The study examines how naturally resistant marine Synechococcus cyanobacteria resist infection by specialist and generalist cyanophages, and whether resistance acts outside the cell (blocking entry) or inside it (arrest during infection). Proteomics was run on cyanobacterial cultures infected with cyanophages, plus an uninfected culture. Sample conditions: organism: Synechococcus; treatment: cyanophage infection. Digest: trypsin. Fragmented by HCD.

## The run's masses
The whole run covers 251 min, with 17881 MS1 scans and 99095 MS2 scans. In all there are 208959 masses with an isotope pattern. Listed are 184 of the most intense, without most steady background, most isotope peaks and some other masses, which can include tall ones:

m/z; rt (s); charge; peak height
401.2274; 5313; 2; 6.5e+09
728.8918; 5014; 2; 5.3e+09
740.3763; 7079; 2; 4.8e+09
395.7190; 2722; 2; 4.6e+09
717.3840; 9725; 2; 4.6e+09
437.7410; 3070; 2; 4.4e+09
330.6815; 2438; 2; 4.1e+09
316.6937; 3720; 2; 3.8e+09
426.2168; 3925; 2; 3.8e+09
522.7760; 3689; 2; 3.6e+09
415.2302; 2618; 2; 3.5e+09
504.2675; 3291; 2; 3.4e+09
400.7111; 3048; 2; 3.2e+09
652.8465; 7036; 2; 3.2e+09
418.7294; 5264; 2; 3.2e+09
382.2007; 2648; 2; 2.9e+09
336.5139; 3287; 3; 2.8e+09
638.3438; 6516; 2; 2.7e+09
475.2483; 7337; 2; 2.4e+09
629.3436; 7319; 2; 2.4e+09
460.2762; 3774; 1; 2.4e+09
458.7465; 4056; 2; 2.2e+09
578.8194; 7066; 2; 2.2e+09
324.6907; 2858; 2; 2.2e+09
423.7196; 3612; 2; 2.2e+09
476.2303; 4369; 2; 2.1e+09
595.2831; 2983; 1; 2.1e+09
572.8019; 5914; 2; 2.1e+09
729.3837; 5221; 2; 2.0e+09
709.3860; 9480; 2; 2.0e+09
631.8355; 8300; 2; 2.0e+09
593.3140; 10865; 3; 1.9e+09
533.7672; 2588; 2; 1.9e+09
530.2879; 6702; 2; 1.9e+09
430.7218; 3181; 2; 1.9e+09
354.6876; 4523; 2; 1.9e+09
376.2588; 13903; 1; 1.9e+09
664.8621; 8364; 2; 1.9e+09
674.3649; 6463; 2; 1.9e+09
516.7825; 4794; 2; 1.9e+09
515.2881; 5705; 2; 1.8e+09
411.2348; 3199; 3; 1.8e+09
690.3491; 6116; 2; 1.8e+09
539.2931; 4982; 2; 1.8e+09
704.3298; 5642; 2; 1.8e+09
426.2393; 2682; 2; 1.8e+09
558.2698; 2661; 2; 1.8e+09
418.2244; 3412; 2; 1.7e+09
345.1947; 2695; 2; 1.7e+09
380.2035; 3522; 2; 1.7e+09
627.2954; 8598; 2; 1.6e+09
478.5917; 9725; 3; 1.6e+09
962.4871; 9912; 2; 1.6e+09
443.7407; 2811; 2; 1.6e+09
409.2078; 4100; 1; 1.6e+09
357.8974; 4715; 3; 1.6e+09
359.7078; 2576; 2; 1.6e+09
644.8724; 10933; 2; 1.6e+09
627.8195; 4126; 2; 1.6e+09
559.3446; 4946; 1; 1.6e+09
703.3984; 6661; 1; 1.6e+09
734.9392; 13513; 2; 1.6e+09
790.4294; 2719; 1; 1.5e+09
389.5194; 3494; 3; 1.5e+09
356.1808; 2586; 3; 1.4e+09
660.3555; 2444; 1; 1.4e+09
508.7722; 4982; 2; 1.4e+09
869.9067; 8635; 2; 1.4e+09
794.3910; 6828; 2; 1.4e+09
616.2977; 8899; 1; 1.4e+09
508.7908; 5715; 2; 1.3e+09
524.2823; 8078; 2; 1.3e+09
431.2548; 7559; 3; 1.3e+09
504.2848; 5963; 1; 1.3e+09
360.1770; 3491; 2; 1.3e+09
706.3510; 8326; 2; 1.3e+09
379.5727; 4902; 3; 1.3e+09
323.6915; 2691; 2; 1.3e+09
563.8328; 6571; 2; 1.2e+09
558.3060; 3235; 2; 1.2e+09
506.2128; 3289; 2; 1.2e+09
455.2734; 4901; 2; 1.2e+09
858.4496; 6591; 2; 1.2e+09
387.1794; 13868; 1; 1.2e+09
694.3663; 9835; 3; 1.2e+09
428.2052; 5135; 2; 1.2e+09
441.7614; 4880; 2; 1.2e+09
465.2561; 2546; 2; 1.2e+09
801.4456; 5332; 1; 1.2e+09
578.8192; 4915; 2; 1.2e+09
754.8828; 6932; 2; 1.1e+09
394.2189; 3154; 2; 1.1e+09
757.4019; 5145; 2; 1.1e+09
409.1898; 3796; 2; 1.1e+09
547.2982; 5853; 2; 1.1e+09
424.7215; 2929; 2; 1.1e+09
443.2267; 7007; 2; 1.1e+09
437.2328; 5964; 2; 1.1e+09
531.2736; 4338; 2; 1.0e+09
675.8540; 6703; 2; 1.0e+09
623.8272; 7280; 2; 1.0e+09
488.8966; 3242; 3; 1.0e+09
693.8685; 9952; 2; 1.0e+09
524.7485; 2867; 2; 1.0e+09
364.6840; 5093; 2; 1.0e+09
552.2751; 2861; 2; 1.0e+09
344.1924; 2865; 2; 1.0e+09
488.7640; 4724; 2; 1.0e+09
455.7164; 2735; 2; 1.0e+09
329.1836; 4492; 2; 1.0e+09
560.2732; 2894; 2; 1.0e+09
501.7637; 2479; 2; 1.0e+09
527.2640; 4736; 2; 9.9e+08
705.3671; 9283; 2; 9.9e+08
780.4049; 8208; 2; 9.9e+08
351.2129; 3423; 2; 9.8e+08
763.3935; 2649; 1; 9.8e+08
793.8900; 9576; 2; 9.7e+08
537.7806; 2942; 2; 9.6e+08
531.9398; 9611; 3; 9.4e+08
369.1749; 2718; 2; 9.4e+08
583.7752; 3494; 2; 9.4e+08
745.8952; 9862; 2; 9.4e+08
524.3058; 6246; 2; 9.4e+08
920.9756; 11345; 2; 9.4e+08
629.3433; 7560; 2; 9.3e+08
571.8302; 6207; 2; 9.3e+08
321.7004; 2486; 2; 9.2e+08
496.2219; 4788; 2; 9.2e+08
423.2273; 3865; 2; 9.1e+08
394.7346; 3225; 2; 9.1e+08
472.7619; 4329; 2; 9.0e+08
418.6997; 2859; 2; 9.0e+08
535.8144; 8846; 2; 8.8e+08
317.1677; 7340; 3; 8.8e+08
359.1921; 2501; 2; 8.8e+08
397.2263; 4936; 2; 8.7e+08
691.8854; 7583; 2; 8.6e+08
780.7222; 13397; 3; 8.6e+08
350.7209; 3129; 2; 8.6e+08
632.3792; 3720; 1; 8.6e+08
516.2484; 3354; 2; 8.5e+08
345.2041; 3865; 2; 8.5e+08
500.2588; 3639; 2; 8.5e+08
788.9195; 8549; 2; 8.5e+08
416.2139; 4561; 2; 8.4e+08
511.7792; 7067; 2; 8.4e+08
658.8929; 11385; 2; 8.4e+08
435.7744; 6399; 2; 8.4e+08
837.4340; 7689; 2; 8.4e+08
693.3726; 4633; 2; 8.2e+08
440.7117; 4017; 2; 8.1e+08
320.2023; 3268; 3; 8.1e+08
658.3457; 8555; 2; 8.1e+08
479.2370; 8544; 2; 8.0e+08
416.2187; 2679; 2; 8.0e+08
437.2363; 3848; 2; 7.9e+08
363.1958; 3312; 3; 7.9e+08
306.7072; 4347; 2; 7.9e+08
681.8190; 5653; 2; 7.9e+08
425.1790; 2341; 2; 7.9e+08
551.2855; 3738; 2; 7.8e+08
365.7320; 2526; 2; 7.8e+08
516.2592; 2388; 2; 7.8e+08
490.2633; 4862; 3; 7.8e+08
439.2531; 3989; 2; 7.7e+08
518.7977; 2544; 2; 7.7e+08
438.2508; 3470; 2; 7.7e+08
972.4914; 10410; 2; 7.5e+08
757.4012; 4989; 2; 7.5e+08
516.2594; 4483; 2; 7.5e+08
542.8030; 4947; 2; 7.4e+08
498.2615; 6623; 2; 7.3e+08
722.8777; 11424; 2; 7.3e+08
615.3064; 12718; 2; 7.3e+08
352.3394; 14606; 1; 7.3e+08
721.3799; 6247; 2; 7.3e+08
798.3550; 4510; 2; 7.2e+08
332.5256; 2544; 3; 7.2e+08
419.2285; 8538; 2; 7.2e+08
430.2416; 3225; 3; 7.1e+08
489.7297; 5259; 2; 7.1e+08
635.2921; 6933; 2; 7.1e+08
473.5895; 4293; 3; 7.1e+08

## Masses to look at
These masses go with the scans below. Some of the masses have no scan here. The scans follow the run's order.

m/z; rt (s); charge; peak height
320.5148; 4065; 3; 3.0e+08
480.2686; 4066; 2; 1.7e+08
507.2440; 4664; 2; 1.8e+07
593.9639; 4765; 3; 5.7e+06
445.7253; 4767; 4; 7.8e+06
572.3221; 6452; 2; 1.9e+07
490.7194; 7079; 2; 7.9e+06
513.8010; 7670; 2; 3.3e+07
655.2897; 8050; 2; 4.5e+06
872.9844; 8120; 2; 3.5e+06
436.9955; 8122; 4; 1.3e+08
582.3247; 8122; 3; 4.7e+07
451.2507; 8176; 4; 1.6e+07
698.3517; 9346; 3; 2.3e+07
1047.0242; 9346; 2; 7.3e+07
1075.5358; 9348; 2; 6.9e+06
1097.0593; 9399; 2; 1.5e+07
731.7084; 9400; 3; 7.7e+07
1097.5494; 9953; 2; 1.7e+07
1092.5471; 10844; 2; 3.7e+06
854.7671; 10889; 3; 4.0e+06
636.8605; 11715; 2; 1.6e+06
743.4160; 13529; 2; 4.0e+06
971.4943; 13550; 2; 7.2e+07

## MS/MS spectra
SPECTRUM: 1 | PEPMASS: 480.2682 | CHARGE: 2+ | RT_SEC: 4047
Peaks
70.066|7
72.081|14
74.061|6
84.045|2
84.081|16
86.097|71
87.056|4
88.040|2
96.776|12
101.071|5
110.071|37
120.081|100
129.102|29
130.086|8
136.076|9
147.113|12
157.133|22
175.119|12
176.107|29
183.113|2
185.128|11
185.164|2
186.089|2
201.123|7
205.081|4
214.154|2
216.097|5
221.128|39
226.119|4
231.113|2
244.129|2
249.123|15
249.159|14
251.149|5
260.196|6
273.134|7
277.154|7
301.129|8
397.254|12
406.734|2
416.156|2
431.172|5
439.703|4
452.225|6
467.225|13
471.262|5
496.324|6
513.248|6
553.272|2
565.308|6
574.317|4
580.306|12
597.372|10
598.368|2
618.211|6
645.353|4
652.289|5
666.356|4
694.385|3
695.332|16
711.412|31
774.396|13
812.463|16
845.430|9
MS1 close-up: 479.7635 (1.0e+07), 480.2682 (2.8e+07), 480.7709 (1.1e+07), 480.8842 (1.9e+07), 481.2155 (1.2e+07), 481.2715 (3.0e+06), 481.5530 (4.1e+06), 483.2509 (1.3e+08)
Assigned peaks: 147.113 = y1, 260.196 = y2, 397.254 = y3, 496.324 = y4, 597.372 = y5, 711.412 = y6, 812.463 = y7, 406.734 = y7++, 249.123 = b2, 129.102 = y1-H2O, 130.086 = y1-NH3, 694.385 = y6-NH3, 231.113 = b2-H2O, 221.128 = a2, 471.262 = parent-H2O++, 183.113 = int. TV-H2O, 201.123 = int. TV, 216.097 = int. TN, 251.149 = int. HI, 452.225 = int. NTVH, 72.081 = imm V, 74.061 = imm T, 84.081 = imm K-NH3, 86.097 = imm L/I, 87.056 = imm N, 110.071 = imm H, 120.081 = imm F
Proposed peptide: FTNTVHIK - 0.99

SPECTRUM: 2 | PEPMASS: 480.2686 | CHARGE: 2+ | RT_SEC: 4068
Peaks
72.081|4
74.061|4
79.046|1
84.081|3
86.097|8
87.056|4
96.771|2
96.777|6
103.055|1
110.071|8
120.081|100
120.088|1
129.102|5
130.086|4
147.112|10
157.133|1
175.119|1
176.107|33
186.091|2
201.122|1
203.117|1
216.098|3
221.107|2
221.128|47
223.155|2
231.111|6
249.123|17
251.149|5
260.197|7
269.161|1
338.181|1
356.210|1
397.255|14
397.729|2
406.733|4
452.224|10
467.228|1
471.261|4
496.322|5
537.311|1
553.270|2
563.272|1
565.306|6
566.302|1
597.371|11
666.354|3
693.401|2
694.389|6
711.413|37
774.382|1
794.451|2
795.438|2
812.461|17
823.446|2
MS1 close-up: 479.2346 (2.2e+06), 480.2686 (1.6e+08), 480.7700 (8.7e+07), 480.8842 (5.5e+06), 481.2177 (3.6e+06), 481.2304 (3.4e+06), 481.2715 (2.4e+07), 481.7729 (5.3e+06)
Same precursor as scan 1 and at about the same time. Recurring here: that scan's y1, y2, y3, y4, y5, y6, y7 and y7++.
Assigned peaks: 147.112 = y1, 260.197 = y2, 397.255 = y3, 496.322 = y4, 597.371 = y5, 711.413 = y6, 356.210 = y6++, 812.461 = y7, 406.733 = y7++, 249.123 = b2, 129.102 = y1-H2O, 130.086 = y1-NH3, 693.401 = y6-H2O, 694.389 = y6-NH3, 794.451 = y7-H2O, 795.438 = y7-NH3, 397.729 = y7-H2O++, 231.111 = b2-H2O, 221.128 = a2, 471.261 = parent-H2O++, 201.122 = int. TV, 216.098 = int. TN, 223.155 = int. HI-CO, 251.149 = int. HI, 338.181 = int. TVH, 452.224 = int. NTVH, 72.081 = imm V, 74.061 = imm T, 84.081 = imm K-NH3, 86.097 = imm L/I, 87.056 = imm N, 110.071 = imm H, 120.081 = imm F
Proposed peptide: FTNTVHIK - 0.99

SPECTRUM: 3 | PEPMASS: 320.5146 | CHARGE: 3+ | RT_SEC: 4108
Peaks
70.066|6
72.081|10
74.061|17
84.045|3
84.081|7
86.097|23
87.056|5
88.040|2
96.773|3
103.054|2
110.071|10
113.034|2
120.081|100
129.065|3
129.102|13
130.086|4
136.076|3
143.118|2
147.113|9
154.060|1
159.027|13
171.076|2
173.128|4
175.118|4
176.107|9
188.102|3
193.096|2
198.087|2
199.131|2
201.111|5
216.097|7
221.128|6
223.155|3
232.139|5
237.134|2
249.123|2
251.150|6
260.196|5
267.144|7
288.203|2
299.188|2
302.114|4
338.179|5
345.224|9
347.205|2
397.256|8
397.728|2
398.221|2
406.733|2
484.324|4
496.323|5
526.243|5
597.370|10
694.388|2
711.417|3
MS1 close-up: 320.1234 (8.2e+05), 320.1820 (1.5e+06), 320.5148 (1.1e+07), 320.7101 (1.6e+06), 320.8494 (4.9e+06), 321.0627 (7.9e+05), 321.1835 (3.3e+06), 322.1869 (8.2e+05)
The same neutral mass as scan 1, in a different charge state. Recurring here: that scan's b2, y1, y2, y3, y4, y5, y6 and y7++.
Assigned peaks: 147.113 = y1, 74.061 = y1++, 260.196 = y2, 397.256 = y3, 199.131 = y3++, 496.323 = y4, 597.370 = y5, 299.188 = y5++, 711.417 = y6, 406.733 = y7++, 249.123 = b2, 129.102 = y1-H2O, 130.086 = y1-NH3, 694.388 = y6-NH3, 347.205 = y6-H2O++, 397.728 = y7-H2O++, 398.221 = y7-NH3++, 221.128 = a2, 188.102 = int. TN-CO, 198.087 = int. TN-H2O, 216.097 = int. TN, 223.155 = int. HI-CO, 237.134 = int. VH, 251.150 = int. HI, 338.179 = int. TVH, 72.081 = imm V, 84.081 = imm K-NH3, 86.097 = imm L/I, 87.056 = imm N, 110.071 = imm H, 120.081 = imm F
Proposed peptide: FTNTVHIK - 0.99

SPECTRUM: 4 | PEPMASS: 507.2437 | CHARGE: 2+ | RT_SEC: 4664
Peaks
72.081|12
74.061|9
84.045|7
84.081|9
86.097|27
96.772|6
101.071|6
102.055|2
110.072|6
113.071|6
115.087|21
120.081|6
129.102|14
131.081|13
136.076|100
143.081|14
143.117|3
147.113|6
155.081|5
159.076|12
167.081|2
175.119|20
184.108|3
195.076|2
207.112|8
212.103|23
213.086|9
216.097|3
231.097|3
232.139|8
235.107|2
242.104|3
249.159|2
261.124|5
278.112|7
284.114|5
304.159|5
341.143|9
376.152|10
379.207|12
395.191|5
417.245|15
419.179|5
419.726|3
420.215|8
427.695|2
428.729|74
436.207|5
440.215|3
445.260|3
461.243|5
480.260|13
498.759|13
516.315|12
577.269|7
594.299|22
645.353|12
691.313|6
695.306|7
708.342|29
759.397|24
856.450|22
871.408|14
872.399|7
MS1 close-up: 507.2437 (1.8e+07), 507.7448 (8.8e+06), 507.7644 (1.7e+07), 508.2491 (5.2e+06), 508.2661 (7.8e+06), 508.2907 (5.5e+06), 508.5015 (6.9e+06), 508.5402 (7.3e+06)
Assigned peaks: 175.119 = y1, 232.139 = y2, 379.207 = y3, 480.260 = y4, 594.299 = y5, 708.342 = y6, 871.408 = y7, 436.207 = y7++, 143.081 = b2, 577.269 = y5-NH3, 691.313 = y6-NH3, 427.695 = y7-NH3++, 115.087 = a2, 74.061 = imm T, 120.081 = imm F, 136.076 = imm Y
Proposed peptide: AAYNNTFGR - 0.99

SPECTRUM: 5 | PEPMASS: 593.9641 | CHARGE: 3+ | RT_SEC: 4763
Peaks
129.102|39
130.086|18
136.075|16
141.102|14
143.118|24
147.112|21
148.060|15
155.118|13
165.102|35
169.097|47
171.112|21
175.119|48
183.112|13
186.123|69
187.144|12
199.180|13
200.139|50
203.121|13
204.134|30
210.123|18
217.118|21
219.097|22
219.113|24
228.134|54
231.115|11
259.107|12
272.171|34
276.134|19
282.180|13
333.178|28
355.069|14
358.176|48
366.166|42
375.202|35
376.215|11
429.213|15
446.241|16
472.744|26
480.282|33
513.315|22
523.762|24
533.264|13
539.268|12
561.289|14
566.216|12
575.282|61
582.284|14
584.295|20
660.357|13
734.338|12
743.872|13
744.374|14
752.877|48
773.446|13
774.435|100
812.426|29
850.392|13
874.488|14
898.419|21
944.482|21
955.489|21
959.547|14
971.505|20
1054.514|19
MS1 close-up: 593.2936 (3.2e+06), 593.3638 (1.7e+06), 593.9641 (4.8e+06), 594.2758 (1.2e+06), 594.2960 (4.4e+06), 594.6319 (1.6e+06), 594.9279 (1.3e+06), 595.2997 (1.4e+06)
Assigned peaks: 147.112 = y1, 333.178 = y3, 561.289 = y5, 660.357 = y6, 773.446 = y7, 874.488 = y8, 276.134 = b2, 752.877 = b15++, 129.102 = y1-H2O, 130.086 = y1-NH3, 744.374 = y15-NH3++, 259.107 = b2-NH3, 743.872 = b15-H2O++
Proposed peptide: FQGGHNAGHTLVIDGEK - 0.90

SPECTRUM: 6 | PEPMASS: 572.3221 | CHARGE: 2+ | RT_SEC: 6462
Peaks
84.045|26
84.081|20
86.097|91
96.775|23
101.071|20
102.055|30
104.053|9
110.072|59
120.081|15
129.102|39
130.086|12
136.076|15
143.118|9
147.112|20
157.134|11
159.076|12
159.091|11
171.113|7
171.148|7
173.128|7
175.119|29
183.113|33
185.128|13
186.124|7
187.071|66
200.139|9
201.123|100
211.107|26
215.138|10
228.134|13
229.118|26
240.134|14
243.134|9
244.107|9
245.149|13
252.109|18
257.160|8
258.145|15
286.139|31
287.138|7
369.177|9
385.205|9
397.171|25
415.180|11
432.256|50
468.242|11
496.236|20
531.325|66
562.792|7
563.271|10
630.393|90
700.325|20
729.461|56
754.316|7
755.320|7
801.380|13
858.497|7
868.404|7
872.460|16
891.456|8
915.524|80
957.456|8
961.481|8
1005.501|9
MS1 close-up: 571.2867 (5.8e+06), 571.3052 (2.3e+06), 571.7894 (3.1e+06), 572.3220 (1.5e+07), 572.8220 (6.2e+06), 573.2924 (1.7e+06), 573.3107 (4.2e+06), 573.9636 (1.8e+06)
Assigned peaks: none
Proposed peptide: no confident match

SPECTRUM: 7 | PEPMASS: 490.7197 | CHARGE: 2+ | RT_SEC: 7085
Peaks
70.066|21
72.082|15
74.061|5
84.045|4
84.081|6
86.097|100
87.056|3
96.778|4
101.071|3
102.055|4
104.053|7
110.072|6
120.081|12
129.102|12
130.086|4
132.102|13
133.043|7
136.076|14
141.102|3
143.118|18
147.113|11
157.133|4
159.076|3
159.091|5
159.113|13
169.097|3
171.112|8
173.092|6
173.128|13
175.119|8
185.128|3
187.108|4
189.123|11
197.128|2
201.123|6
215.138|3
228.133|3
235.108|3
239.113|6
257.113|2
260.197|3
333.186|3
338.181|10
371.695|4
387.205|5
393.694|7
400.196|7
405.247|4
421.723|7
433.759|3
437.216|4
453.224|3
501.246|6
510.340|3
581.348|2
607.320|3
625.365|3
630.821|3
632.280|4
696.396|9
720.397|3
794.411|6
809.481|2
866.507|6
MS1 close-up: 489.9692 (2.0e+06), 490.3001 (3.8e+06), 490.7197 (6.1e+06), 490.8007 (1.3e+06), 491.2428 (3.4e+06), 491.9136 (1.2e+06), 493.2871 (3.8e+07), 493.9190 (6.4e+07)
Assigned peaks: 132.102 = y1, 189.123 = y2, 239.113 = b2, 338.181 = b3, 501.246 = b4, 632.280 = b5, 171.112 = y2-H2O, 74.061 = a1, 400.196 = int. HVY, 72.082 = imm V, 86.097 = imm L/I, 104.053 = imm M, 110.072 = imm H, 133.043 = imm C(cam), 136.076 = imm Y
Proposed peptide: THVYMC[+57.0215]GL - 0.80 / anything else - 0.20

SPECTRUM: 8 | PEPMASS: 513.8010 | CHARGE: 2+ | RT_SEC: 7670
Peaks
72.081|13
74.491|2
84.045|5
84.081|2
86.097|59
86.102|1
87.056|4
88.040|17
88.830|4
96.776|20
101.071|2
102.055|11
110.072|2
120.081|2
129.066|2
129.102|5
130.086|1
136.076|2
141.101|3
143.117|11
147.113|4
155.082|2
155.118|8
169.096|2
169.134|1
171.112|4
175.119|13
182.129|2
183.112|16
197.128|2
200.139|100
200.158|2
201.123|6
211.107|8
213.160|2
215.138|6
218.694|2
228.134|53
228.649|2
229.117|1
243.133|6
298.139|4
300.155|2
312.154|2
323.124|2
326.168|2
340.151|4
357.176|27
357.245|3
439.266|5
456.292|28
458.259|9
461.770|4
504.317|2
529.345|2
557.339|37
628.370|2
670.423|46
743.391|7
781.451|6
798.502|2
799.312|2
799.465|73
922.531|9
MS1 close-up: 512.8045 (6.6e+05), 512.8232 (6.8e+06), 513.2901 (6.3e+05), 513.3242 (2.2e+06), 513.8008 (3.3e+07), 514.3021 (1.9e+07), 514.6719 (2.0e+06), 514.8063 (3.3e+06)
Assigned peaks: 175.119 = y1, 456.292 = y4, 228.649 = y4++, 557.339 = y5, 670.423 = y6, 799.465 = y7, 228.134 = b2, 357.176 = b3, 439.266 = y4-NH3, 781.451 = y7-H2O, 211.107 = b2-NH3, 340.151 = b3-NH3, 87.056 = a1, 200.139 = a2, 141.101 = int. PA-CO, 169.096 = int. PA, 197.128 = int. IT-H2O, 215.138 = int. IT, 243.133 = int. LE, 84.045 = imm E-H2O, 86.097 = imm L/I, 102.055 = imm E
Proposed peptide: NLEITPALR - 0.99

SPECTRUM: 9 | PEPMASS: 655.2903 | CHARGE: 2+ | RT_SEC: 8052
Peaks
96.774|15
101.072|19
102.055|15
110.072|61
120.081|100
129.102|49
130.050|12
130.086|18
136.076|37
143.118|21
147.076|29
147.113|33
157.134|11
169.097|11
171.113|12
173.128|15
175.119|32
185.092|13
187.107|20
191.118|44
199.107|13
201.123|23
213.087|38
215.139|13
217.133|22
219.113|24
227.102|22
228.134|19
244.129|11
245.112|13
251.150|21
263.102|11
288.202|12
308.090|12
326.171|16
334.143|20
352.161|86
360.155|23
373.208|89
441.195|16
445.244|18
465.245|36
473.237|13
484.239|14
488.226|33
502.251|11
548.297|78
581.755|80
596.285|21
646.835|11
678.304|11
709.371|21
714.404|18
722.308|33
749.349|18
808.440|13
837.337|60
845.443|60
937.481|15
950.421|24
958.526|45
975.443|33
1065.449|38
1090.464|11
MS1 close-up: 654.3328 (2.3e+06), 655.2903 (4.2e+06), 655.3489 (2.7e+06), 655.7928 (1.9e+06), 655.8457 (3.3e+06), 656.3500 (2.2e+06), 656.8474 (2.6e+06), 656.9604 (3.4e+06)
Assigned peaks: 175.119 = y1, 722.308 = y6, 837.337 = y7, 950.421 = y8, 1065.449 = y9, 581.755 = y10++, 360.155 = b3, 473.237 = b4, 217.133 = a2, 445.244 = a4, 326.171 = int. PDL, 441.195 = int. PDLN[+0.9840], 102.055 = imm E, 120.081 = imm F
Proposed peptide: FPDLN[+0.9840]GEETMR - 0.98

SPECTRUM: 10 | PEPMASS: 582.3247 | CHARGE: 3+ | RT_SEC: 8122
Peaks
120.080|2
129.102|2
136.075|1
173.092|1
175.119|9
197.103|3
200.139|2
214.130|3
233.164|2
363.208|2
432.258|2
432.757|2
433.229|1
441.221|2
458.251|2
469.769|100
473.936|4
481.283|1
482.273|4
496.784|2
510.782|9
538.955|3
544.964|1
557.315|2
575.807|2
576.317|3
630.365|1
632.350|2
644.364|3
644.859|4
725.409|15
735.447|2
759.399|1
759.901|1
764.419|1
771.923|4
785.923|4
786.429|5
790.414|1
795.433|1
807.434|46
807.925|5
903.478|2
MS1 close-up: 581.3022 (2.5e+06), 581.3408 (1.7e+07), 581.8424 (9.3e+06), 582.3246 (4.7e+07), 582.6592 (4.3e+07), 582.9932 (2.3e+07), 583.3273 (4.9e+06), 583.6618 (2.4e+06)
Assigned peaks: 175.119 = y1, 458.251 = y3, 557.315 = y4, 725.409 = y6, 363.208 = y6++, 469.769 = y8++, 575.807 = y10++, 632.350 = y11++, 473.936 = y12+++, 482.273 = b4, 807.434 = b7, 510.782 = b9++, 644.364 = b12++, 785.923 = b14++, 441.221 = y3-NH3, 759.399 = y13-NH3++, 807.925 = y14-NH3++, 790.414 = b7-NH3, 576.317 = parent-H2O+++, 214.130 = int. GR, 759.901 = y13-NH3++ 13C, 786.429 = b14++ 13C
Proposed peptide: IPDRLPDGRPAVPWR - 0.99

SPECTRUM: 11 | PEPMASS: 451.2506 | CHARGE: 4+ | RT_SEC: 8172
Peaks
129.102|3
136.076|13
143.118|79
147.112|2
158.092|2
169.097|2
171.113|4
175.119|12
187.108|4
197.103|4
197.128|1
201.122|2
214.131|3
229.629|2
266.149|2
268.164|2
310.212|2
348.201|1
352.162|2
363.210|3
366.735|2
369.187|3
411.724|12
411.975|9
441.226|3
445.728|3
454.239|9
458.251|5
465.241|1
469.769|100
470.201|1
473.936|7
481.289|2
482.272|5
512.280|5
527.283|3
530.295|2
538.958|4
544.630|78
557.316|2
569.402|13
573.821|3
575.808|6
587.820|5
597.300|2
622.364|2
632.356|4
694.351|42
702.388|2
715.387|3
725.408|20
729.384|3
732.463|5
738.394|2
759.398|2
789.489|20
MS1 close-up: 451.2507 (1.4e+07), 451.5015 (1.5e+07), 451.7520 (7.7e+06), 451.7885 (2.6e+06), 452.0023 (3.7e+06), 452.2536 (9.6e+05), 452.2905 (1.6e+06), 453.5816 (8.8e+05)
Against scan 10, this peptide measures about 57.02 Da heavier. Shared peaks include that scan's y3, y4, y6, y6++, y8++, y10++, y11++ and y12+++.
Assigned peaks: 175.119 = y1, 458.251 = y3, 229.629 = y3++, 557.316 = y4, 725.408 = y6, 363.210 = y6++, 469.769 = y8++, 527.283 = y9++, 575.808 = y10++, 632.356 = y11++, 473.936 = y12+++, 512.280 = y13+++, 544.630 = y14+++, 171.113 = b1, 268.164 = b2, 587.820 = b10++, 158.092 = y1-NH3, 441.226 = y3-NH3, 759.398 = y13-NH3++, 143.118 = a1, 169.097 = int. PA, 197.128 = int. VP, 214.131 = int. GR, 369.187 = int. PDR, 482.272 = int. PDRL, 694.351 = int. PDRLPD
Proposed peptide: [+57.0215]-IPDRLPDGRPAVPWR - 0.85 / anything else - 0.15

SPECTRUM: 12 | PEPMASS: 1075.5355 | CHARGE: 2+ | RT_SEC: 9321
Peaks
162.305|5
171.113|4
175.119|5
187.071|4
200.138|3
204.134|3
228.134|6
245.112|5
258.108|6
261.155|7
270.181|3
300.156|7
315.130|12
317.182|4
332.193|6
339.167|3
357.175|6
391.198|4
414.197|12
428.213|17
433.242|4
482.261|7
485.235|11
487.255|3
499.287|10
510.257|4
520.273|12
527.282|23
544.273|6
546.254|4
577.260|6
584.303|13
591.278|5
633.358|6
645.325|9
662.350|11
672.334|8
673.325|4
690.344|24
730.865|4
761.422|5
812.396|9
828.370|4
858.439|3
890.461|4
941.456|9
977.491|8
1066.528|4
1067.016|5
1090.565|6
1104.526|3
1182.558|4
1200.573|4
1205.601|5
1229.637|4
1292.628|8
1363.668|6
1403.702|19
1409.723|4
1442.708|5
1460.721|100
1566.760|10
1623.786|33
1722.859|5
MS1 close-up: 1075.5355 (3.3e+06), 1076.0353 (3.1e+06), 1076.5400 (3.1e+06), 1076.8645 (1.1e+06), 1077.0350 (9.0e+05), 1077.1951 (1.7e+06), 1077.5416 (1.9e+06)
Assigned peaks: none
Proposed peptide: no reliable match

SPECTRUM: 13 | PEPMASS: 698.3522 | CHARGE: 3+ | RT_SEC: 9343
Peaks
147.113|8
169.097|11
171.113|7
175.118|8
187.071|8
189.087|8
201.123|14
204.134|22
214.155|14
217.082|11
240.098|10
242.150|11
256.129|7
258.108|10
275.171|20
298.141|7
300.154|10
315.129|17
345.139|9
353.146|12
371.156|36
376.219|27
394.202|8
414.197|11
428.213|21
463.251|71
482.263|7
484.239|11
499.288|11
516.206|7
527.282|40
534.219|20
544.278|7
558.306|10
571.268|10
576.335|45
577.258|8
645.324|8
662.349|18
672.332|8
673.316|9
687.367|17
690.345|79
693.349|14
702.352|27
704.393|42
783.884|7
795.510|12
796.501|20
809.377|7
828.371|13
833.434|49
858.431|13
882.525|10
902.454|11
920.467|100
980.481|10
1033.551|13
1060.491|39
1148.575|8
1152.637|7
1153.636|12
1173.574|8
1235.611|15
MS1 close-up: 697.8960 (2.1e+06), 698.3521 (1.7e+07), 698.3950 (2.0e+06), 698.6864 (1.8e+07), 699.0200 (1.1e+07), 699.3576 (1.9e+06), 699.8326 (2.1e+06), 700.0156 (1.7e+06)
Assigned peaks: 147.113 = y1, 204.134 = y2, 275.171 = y3, 376.219 = y4, 463.251 = y5, 576.335 = y6, 704.393 = y7, 833.434 = y8, 920.467 = y9, 1033.551 = y10, 1148.575 = y11, 1235.611 = y12, 702.352 = y14++, 783.884 = y15++, 171.113 = b2, 300.154 = b3, 428.213 = b4, 527.282 = b5, 690.345 = b6, 858.431 = b8, 1060.491 = b10, 1173.574 = b11, 687.367 = y7-NH3, 902.454 = y9-H2O, 693.349 = y14-H2O++, 672.332 = b6-H2O, 673.316 = b6-NH3, 499.288 = a5, 662.349 = a6, 169.097 = int. PA, 187.071 = int. GE, 189.087 = int. ST, 201.123 = int. LS, 214.155 = int. QI-CO, 217.082 = int. SE, 240.098 = int. EQ-H2O, 242.150 = int. QI, 256.129 = int. PAS, 258.108 = int. EQ, 315.129 = int. GEQ, 345.139 = int. SEQ, 371.156 = int. PASD, 414.197 = int. GEQV, 484.239 = int. PASDL, 571.268 = int. PASDLS
Proposed peptide: LGEQVYPASDLSEQISTAGK - 0.99

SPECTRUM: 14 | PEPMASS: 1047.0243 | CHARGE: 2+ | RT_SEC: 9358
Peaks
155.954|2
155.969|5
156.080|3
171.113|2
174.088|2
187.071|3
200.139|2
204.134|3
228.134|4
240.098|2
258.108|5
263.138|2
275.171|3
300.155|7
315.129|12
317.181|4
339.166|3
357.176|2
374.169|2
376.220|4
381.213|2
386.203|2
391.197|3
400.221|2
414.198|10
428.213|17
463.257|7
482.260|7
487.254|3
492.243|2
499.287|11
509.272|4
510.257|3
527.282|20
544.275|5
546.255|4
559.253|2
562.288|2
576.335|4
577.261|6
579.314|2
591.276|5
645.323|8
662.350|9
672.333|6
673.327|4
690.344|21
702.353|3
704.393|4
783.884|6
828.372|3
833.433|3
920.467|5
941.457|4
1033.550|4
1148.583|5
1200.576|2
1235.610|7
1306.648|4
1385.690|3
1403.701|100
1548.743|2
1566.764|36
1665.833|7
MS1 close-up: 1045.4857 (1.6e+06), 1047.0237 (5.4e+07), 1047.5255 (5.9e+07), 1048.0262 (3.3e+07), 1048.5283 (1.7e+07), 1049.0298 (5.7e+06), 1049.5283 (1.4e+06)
Same neutral mass as scan 13, in a different charge state and at about the same time. The peaks in common include scan 13's y7, y8, y9, y10, y11, y12, y14++ and y15++.
Assigned peaks: 204.134 = y2, 275.171 = y3, 376.220 = y4, 576.335 = y6, 704.393 = y7, 833.433 = y8, 920.467 = y9, 1033.550 = y10, 1148.583 = y11, 1235.610 = y12, 1306.648 = y13, 1403.701 = y14, 702.353 = y14++, 1566.764 = y15, 783.884 = y15++, 1665.833 = y16, 171.113 = b2, 300.155 = b3, 428.213 = b4, 527.282 = b5, 690.344 = b6, 1385.690 = y14-H2O, 1548.743 = y15-H2O, 509.272 = b5-H2O, 510.257 = b5-NH3, 672.333 = b6-H2O, 400.221 = a4, 499.287 = a5, 662.350 = a6, 187.071 = int. GE, 200.139 = int. QV-CO, 228.134 = int. QV, 240.098 = int. EQ-H2O, 258.108 = int. EQ, 263.138 = int. VY, 315.129 = int. GEQ, 339.166 = int. EQV-H2O, 357.176 = int. EQV, 391.197 = int. QVY, 414.198 = int. GEQV
Proposed peptide: LGEQVYPASDLSEQISTAGK - 0.99

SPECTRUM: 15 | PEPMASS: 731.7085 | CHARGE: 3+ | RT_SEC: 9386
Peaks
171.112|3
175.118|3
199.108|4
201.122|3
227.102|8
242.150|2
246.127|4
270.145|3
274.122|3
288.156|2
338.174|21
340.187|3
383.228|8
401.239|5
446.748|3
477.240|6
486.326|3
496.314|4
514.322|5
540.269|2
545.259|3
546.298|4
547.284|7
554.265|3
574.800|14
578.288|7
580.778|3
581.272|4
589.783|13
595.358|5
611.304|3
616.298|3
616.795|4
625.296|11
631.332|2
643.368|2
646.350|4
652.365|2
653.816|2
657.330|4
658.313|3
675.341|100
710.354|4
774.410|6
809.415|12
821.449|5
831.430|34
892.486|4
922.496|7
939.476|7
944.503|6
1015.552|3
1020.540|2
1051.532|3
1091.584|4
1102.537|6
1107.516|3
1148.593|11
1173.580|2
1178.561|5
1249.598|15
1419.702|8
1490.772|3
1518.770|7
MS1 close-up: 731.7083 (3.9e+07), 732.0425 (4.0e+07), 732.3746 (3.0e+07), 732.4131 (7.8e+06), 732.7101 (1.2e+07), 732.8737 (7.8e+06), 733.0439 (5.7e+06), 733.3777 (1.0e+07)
Assigned peaks: 175.118 = y1, 477.240 = y5, 578.288 = y6, 675.341 = y7, 338.174 = y7++, 774.410 = y8, 831.430 = y9, 1015.552 = y11, 274.122 = b2, 1107.516 = b9, 554.265 = b9++, 1178.561 = b10, 589.783 = b10++, 1249.598 = b11, 625.296 = b11++, 1419.702 = b13, 710.354 = b13++, 1518.770 = b14, 657.330 = y7-H2O, 658.313 = y7-NH3, 809.415 = y16-H2O++, 545.259 = b9-H2O++, 580.778 = b10-H2O++, 581.272 = b10-NH3++, 616.298 = b11-H2O++, 246.127 = a2, 1490.772 = a14, 171.112 = int. GL, 199.108 = int. PT, 242.150 = int. ALG, 616.795 = b11-H2O++ 13C
Proposed peptide: C[+57.0215]LNGLRETYAALGVPTGSASR - 0.99
Likely also present: SDLPEIYVGDTVR [z=2] - 547.284 = y5, 646.350 = y6, 922.496 = y8, 1148.593 = y10

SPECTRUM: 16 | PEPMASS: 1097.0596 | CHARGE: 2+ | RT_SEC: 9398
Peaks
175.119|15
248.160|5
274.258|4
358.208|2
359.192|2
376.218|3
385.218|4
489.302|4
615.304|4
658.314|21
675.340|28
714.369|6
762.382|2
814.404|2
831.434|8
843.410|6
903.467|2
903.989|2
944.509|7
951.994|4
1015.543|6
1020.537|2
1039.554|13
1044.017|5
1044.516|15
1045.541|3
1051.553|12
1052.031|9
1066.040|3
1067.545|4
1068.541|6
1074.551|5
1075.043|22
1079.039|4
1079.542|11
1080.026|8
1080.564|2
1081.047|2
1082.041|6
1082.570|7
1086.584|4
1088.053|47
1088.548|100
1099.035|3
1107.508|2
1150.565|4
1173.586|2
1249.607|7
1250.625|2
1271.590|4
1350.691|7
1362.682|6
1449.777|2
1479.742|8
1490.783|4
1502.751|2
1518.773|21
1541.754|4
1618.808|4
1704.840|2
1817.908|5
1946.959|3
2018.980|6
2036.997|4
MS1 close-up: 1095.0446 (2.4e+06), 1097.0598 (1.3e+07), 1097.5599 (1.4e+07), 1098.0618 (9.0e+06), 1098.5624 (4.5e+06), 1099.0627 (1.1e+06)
Same neutral mass as scan 15, in a different charge state and at about the same time. The peaks in common include that scan's b9, b11, b14, y1, y7, y9 and y11.
Assigned peaks: 175.119 = y1, 675.340 = y7, 831.434 = y9, 944.509 = y10, 1015.543 = y11, 1086.584 = y12, 1350.691 = y14, 1479.742 = y15, 903.467 = y18++, 714.369 = b6, 843.410 = b7, 1107.508 = b9, 1249.607 = b11, 1362.682 = b12, 1518.773 = b14, 2018.980 = b20, 658.314 = y7-NH3, 814.404 = y9-NH3, 1618.808 = y16-NH3, 951.994 = y19-NH3++, 1088.053 = parent-H2O++, 1088.548 = parent-NH3++
Proposed peptide: C[+57.0215]LNGLRETYAALGVPTGSASR - 0.90
Likely also present: DLRPLPEAQAYGTEYIQTK [z=2] - 248.160 = y2, 376.218 = y3, 385.218 = b3, 489.302 = y4, 1020.537 = b9, 1541.754 = b14, 1817.908 = b16

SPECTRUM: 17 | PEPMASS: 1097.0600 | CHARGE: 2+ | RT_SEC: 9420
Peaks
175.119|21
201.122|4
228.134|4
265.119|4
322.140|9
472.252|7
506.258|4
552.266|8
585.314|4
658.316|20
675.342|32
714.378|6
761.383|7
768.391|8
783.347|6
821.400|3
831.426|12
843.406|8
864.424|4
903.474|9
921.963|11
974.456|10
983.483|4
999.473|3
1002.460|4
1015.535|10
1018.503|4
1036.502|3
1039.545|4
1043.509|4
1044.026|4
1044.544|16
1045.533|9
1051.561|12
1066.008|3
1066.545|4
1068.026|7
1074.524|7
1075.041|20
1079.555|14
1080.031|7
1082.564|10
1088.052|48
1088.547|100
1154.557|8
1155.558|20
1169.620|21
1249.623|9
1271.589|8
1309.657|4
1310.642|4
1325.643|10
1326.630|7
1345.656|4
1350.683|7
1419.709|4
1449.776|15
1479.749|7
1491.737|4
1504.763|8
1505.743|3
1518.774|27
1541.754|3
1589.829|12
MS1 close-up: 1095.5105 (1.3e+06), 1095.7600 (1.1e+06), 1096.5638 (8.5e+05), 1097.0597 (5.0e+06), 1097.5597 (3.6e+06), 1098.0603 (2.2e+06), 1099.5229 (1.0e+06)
The same precursor as scan 16 and at about the same time. The peaks in common include scan 16's b14, y1, y7, y9, y11, y14, y15 and y18++.
Assigned peaks: 175.119 = y1, 675.342 = y7, 831.426 = y9, 1015.535 = y11, 1350.683 = y14, 1479.749 = y15, 903.474 = y18++, 714.378 = b6, 843.406 = b7, 1249.623 = b11, 1419.709 = b13, 1518.774 = b14, 658.316 = y7-NH3, 1345.656 = b12-NH3, 921.963 = b18-H2O++, 1088.052 = parent-H2O++, 1088.547 = parent-NH3++, 228.134 = int. LN, 265.119 = int. TY
Proposed peptide: C[+57.0215]LNGLRETYAALGVPTGSASR - 0.90

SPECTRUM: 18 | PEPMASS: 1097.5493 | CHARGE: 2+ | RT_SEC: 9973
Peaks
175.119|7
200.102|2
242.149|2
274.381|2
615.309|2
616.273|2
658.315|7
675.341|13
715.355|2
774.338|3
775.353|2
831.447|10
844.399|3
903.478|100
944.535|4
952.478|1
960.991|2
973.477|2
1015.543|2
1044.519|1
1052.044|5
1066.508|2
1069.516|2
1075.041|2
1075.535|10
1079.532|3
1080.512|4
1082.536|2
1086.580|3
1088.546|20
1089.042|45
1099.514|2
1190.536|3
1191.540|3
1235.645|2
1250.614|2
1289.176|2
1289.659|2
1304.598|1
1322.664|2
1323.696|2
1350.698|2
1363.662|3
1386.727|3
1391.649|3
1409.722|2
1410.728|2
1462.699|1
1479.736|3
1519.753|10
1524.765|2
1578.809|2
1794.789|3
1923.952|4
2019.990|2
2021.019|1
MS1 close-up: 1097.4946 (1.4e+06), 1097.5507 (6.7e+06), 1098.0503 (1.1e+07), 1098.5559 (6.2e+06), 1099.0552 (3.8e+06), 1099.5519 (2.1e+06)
Relative to scan 17, this peptide measures about 0.98 Da heavier. Shared peaks include that scan's y1, y7, y11, y14, y15 and y18++. Moved by the same mass: that scan's b6 to 715.355, b7 to 844.399, b14 to 1519.753.
Assigned peaks: 175.119 = y1, 675.341 = y7, 1015.543 = y11, 1086.580 = y12, 1350.698 = y14, 1479.736 = y15, 903.478 = y18++, 960.991 = y19++, 715.355 = b6, 844.399 = b7, 1363.662 = b12, 1519.753 = b14, 2019.990 = b20, 658.315 = y7-NH3, 1462.699 = y15-NH3, 952.478 = y19-NH3++, 1088.546 = parent-H2O++, 1089.042 = parent-NH3++, 242.149 = int. ALG
Proposed peptide: C[+57.0215]LN[+0.9840]GLRETYAALGVPTGSASR - 0.99

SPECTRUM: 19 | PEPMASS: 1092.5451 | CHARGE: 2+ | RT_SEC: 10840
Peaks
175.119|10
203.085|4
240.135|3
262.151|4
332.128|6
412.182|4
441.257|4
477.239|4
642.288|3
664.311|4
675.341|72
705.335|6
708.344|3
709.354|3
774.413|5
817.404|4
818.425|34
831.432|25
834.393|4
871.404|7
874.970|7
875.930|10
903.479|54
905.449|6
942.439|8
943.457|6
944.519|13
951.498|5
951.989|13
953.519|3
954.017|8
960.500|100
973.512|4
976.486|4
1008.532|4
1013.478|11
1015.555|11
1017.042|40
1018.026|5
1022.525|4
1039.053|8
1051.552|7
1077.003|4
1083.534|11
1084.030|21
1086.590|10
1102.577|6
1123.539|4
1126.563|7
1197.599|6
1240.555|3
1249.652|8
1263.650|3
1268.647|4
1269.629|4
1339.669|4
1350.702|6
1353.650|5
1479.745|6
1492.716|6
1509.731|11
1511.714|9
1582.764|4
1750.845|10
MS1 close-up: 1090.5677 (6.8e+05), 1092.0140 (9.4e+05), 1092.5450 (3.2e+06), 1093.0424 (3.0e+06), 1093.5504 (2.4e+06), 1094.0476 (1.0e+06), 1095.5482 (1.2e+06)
Compared with scan 15, this peptide measures about 9.03 Da lighter. Recurring here: scan 15's y1, y5, y7, y8, y9 and y11. Moved by the same mass: scan 15's b11 to 1240.555, b14 to 1509.731.
Assigned peaks: 175.119 = y1, 262.151 = y2, 477.239 = y5, 675.341 = y7, 774.413 = y8, 831.432 = y9, 944.519 = y10, 1015.555 = y11, 1086.590 = y12, 1249.652 = y13, 1350.702 = y14, 1479.745 = y15, 818.425 = y16++, 874.970 = y17++, 903.479 = y18++, 960.500 = y19++, 1017.042 = y20++, 705.335 = b6, 1240.555 = b11, 1353.650 = b12, 1509.731 = b14, 951.498 = y19-H2O++, 951.989 = y19-NH3++, 1008.532 = y20-NH3++, 1492.716 = b14-NH3, 1083.534 = parent-H2O++, 1084.030 = parent-NH3++, 441.257 = int. NGLR
Proposed peptide: C[+47.9847]LNGLRETYAALGVPTGSASR - 0.90

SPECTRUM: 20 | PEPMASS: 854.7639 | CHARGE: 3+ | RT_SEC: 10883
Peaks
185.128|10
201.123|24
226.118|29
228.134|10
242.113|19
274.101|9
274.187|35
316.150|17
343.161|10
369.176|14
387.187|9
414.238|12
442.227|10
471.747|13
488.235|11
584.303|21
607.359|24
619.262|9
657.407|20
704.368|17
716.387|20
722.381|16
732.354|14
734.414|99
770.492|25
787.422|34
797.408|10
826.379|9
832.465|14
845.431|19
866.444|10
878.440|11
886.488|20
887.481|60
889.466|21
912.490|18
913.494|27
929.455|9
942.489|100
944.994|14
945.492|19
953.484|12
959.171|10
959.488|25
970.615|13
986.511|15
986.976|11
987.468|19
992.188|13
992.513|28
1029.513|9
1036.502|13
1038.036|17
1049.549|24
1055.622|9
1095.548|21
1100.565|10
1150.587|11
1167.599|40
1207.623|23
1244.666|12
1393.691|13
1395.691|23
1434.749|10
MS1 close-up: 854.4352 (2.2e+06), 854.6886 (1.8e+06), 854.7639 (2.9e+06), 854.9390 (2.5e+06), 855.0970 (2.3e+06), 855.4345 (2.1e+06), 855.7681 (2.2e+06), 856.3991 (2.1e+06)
Assigned peaks: 274.187 = y2, 619.262 = y5, 732.354 = y6, 845.431 = y7, 942.489 = y8, 471.747 = y8++, 1167.599 = y10, 584.303 = y10++, 1434.749 = y13, 887.481 = y16++, 944.994 = y17++, 1038.036 = y18++, 1095.548 = y19++, 797.408 = y21+++, 488.235 = b5, 1395.691 = b13, 1150.587 = y10-NH3, 1029.513 = y18-NH3++, 242.113 = b3-H2O, 316.150 = int. SLD, 607.359 = int. PNKGPL, 945.492 = y17++ 13C
Proposed peptide: ATSLDWDPNKGPLPQPLIDDDVR - 0.99

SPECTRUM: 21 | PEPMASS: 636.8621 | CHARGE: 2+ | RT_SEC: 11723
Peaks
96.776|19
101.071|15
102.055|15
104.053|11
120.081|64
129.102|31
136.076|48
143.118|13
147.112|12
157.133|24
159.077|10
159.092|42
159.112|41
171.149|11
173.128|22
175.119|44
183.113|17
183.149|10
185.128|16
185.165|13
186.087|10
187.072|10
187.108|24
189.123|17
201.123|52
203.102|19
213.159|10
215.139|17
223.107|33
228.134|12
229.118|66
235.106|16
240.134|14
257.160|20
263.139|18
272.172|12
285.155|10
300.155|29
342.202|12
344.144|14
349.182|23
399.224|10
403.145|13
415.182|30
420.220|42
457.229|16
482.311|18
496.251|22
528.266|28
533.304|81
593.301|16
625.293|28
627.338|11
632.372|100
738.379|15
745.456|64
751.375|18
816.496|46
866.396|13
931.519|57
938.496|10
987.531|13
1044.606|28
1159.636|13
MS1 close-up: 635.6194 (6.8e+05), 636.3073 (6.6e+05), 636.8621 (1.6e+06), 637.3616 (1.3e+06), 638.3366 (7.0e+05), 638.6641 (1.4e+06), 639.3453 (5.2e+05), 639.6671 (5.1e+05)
Assigned peaks: 175.119 = y1, 349.182 = y3, 420.220 = y4, 533.304 = y5, 632.372 = y6, 745.456 = y7, 816.496 = y8, 931.519 = y9, 1044.606 = y10, 1159.636 = y11, 229.118 = b2, 342.202 = b3, 457.229 = b4, 528.266 = b5, 201.123 = a2, 157.133 = int. AL-CO, 159.077 = int. AS, 185.128 = int. AL, 185.165 = int. LV-CO, 187.072 = int. DA, 213.159 = int. LV, 300.155 = int. LDA, 344.144 = int. DLD, 399.224 = int. DALV, 415.182 = int. DLDA
Proposed peptide: LDLDALVLASSR - 0.99

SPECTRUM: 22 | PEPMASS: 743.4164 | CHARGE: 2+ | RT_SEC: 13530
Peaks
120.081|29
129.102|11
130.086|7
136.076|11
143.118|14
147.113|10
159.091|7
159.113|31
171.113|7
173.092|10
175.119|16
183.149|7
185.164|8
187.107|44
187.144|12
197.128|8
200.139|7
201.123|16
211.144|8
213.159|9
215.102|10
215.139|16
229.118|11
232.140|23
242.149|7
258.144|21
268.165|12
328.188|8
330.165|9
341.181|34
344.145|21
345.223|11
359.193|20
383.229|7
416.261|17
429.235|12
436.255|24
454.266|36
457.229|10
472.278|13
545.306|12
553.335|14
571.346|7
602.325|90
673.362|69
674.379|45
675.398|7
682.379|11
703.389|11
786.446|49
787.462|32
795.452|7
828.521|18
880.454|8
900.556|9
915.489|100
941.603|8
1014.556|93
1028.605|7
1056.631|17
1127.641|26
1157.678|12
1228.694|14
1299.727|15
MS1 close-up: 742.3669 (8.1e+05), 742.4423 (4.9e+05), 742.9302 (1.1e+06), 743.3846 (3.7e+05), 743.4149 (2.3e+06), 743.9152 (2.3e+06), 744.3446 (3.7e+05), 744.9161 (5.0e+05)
Assigned peaks: 175.119 = y1, 232.140 = y2, 345.223 = y3, 416.261 = y4, 545.306 = y5, 602.325 = y6, 673.362 = y7, 786.446 = y8, 915.489 = y9, 1014.556 = y10, 1127.641 = y11, 1228.694 = y12, 1299.727 = y13, 187.107 = b2, 258.144 = b3, 359.193 = b4, 472.278 = b5, 571.346 = b6, 341.181 = b4-H2O, 454.266 = b5-H2O, 553.335 = b6-H2O, 682.379 = b7-H2O, 159.113 = a2, 143.118 = int. VA-CO, 171.113 = int. VA, 173.092 = int. AT, 185.164 = int. LV-CO, 187.144 = int. TL-CO, 197.128 = int. TL-H2O, 201.123 = int. VE-CO, 213.159 = int. LV, 215.139 = int. TL, 229.118 = int. VE, 242.149 = int. LAG
Proposed peptide: SVATLVELAGEALGR - 0.99

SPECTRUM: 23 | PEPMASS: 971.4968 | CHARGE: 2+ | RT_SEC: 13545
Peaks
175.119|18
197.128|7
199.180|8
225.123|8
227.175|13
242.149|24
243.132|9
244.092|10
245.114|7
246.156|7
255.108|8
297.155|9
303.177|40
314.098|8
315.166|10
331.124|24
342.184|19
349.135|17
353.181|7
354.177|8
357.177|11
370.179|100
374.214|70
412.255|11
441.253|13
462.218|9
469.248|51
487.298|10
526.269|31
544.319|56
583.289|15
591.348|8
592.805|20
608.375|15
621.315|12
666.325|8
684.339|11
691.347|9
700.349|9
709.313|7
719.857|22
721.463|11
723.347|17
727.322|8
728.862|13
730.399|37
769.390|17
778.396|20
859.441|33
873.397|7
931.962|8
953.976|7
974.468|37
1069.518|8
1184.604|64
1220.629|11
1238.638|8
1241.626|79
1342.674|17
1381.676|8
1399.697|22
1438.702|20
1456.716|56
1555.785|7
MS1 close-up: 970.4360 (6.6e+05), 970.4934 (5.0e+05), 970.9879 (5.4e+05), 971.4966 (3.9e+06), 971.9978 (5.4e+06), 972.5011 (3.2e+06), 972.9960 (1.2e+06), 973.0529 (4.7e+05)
Assigned peaks: 349.135 = y3, 462.218 = y4, 227.175 = b2, 412.255 = b4, 608.375 = b6, 721.463 = b7, 1238.638 = b11, 331.124 = y3-H2O, 591.348 = b6-NH3, 1220.629 = b11-H2O, 199.180 = a2
Proposed peptide: LLANPVIEDWSLELQDS - 0.90

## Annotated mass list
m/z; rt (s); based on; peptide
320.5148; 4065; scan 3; FTNTVHIK
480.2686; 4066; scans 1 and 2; FTNTVHIK
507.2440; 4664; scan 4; AAYNNTFGR
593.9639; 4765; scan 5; FQGGHNAGHTLVIDGEK
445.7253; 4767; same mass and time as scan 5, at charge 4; FQGGHNAGHTLVIDGEK
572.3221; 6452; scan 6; unassigned
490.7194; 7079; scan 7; THVYMC[+57.0215]GL (uncertain)
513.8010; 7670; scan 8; NLEITPALR
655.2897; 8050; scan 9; FPDLN[+0.9840]GEETMR
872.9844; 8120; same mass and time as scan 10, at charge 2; IPDRLPDGRPAVPWR
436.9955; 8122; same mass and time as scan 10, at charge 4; IPDRLPDGRPAVPWR
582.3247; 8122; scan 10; IPDRLPDGRPAVPWR
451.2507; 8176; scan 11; [+57.0215]-IPDRLPDGRPAVPWR
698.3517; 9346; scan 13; LGEQVYPASDLSEQISTAGK
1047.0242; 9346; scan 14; LGEQVYPASDLSEQISTAGK
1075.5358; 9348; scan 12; unassigned
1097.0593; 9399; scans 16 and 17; C[+57.0215]LNGLRETYAALGVPTGSASR
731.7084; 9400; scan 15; C[+57.0215]LNGLRETYAALGVPTGSASR
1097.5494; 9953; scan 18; C[+57.0215]LN[+0.9840]GLRETYAALGVPTGSASR
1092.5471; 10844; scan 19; C[+47.9847]LNGLRETYAALGVPTGSASR
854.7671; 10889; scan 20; ATSLDWDPNKGPLPQPLIDDDVR
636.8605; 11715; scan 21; LDLDALVLASSR
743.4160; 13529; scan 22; SVATLVELAGEALGR
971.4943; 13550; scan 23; LLANPVIEDWSLELQDS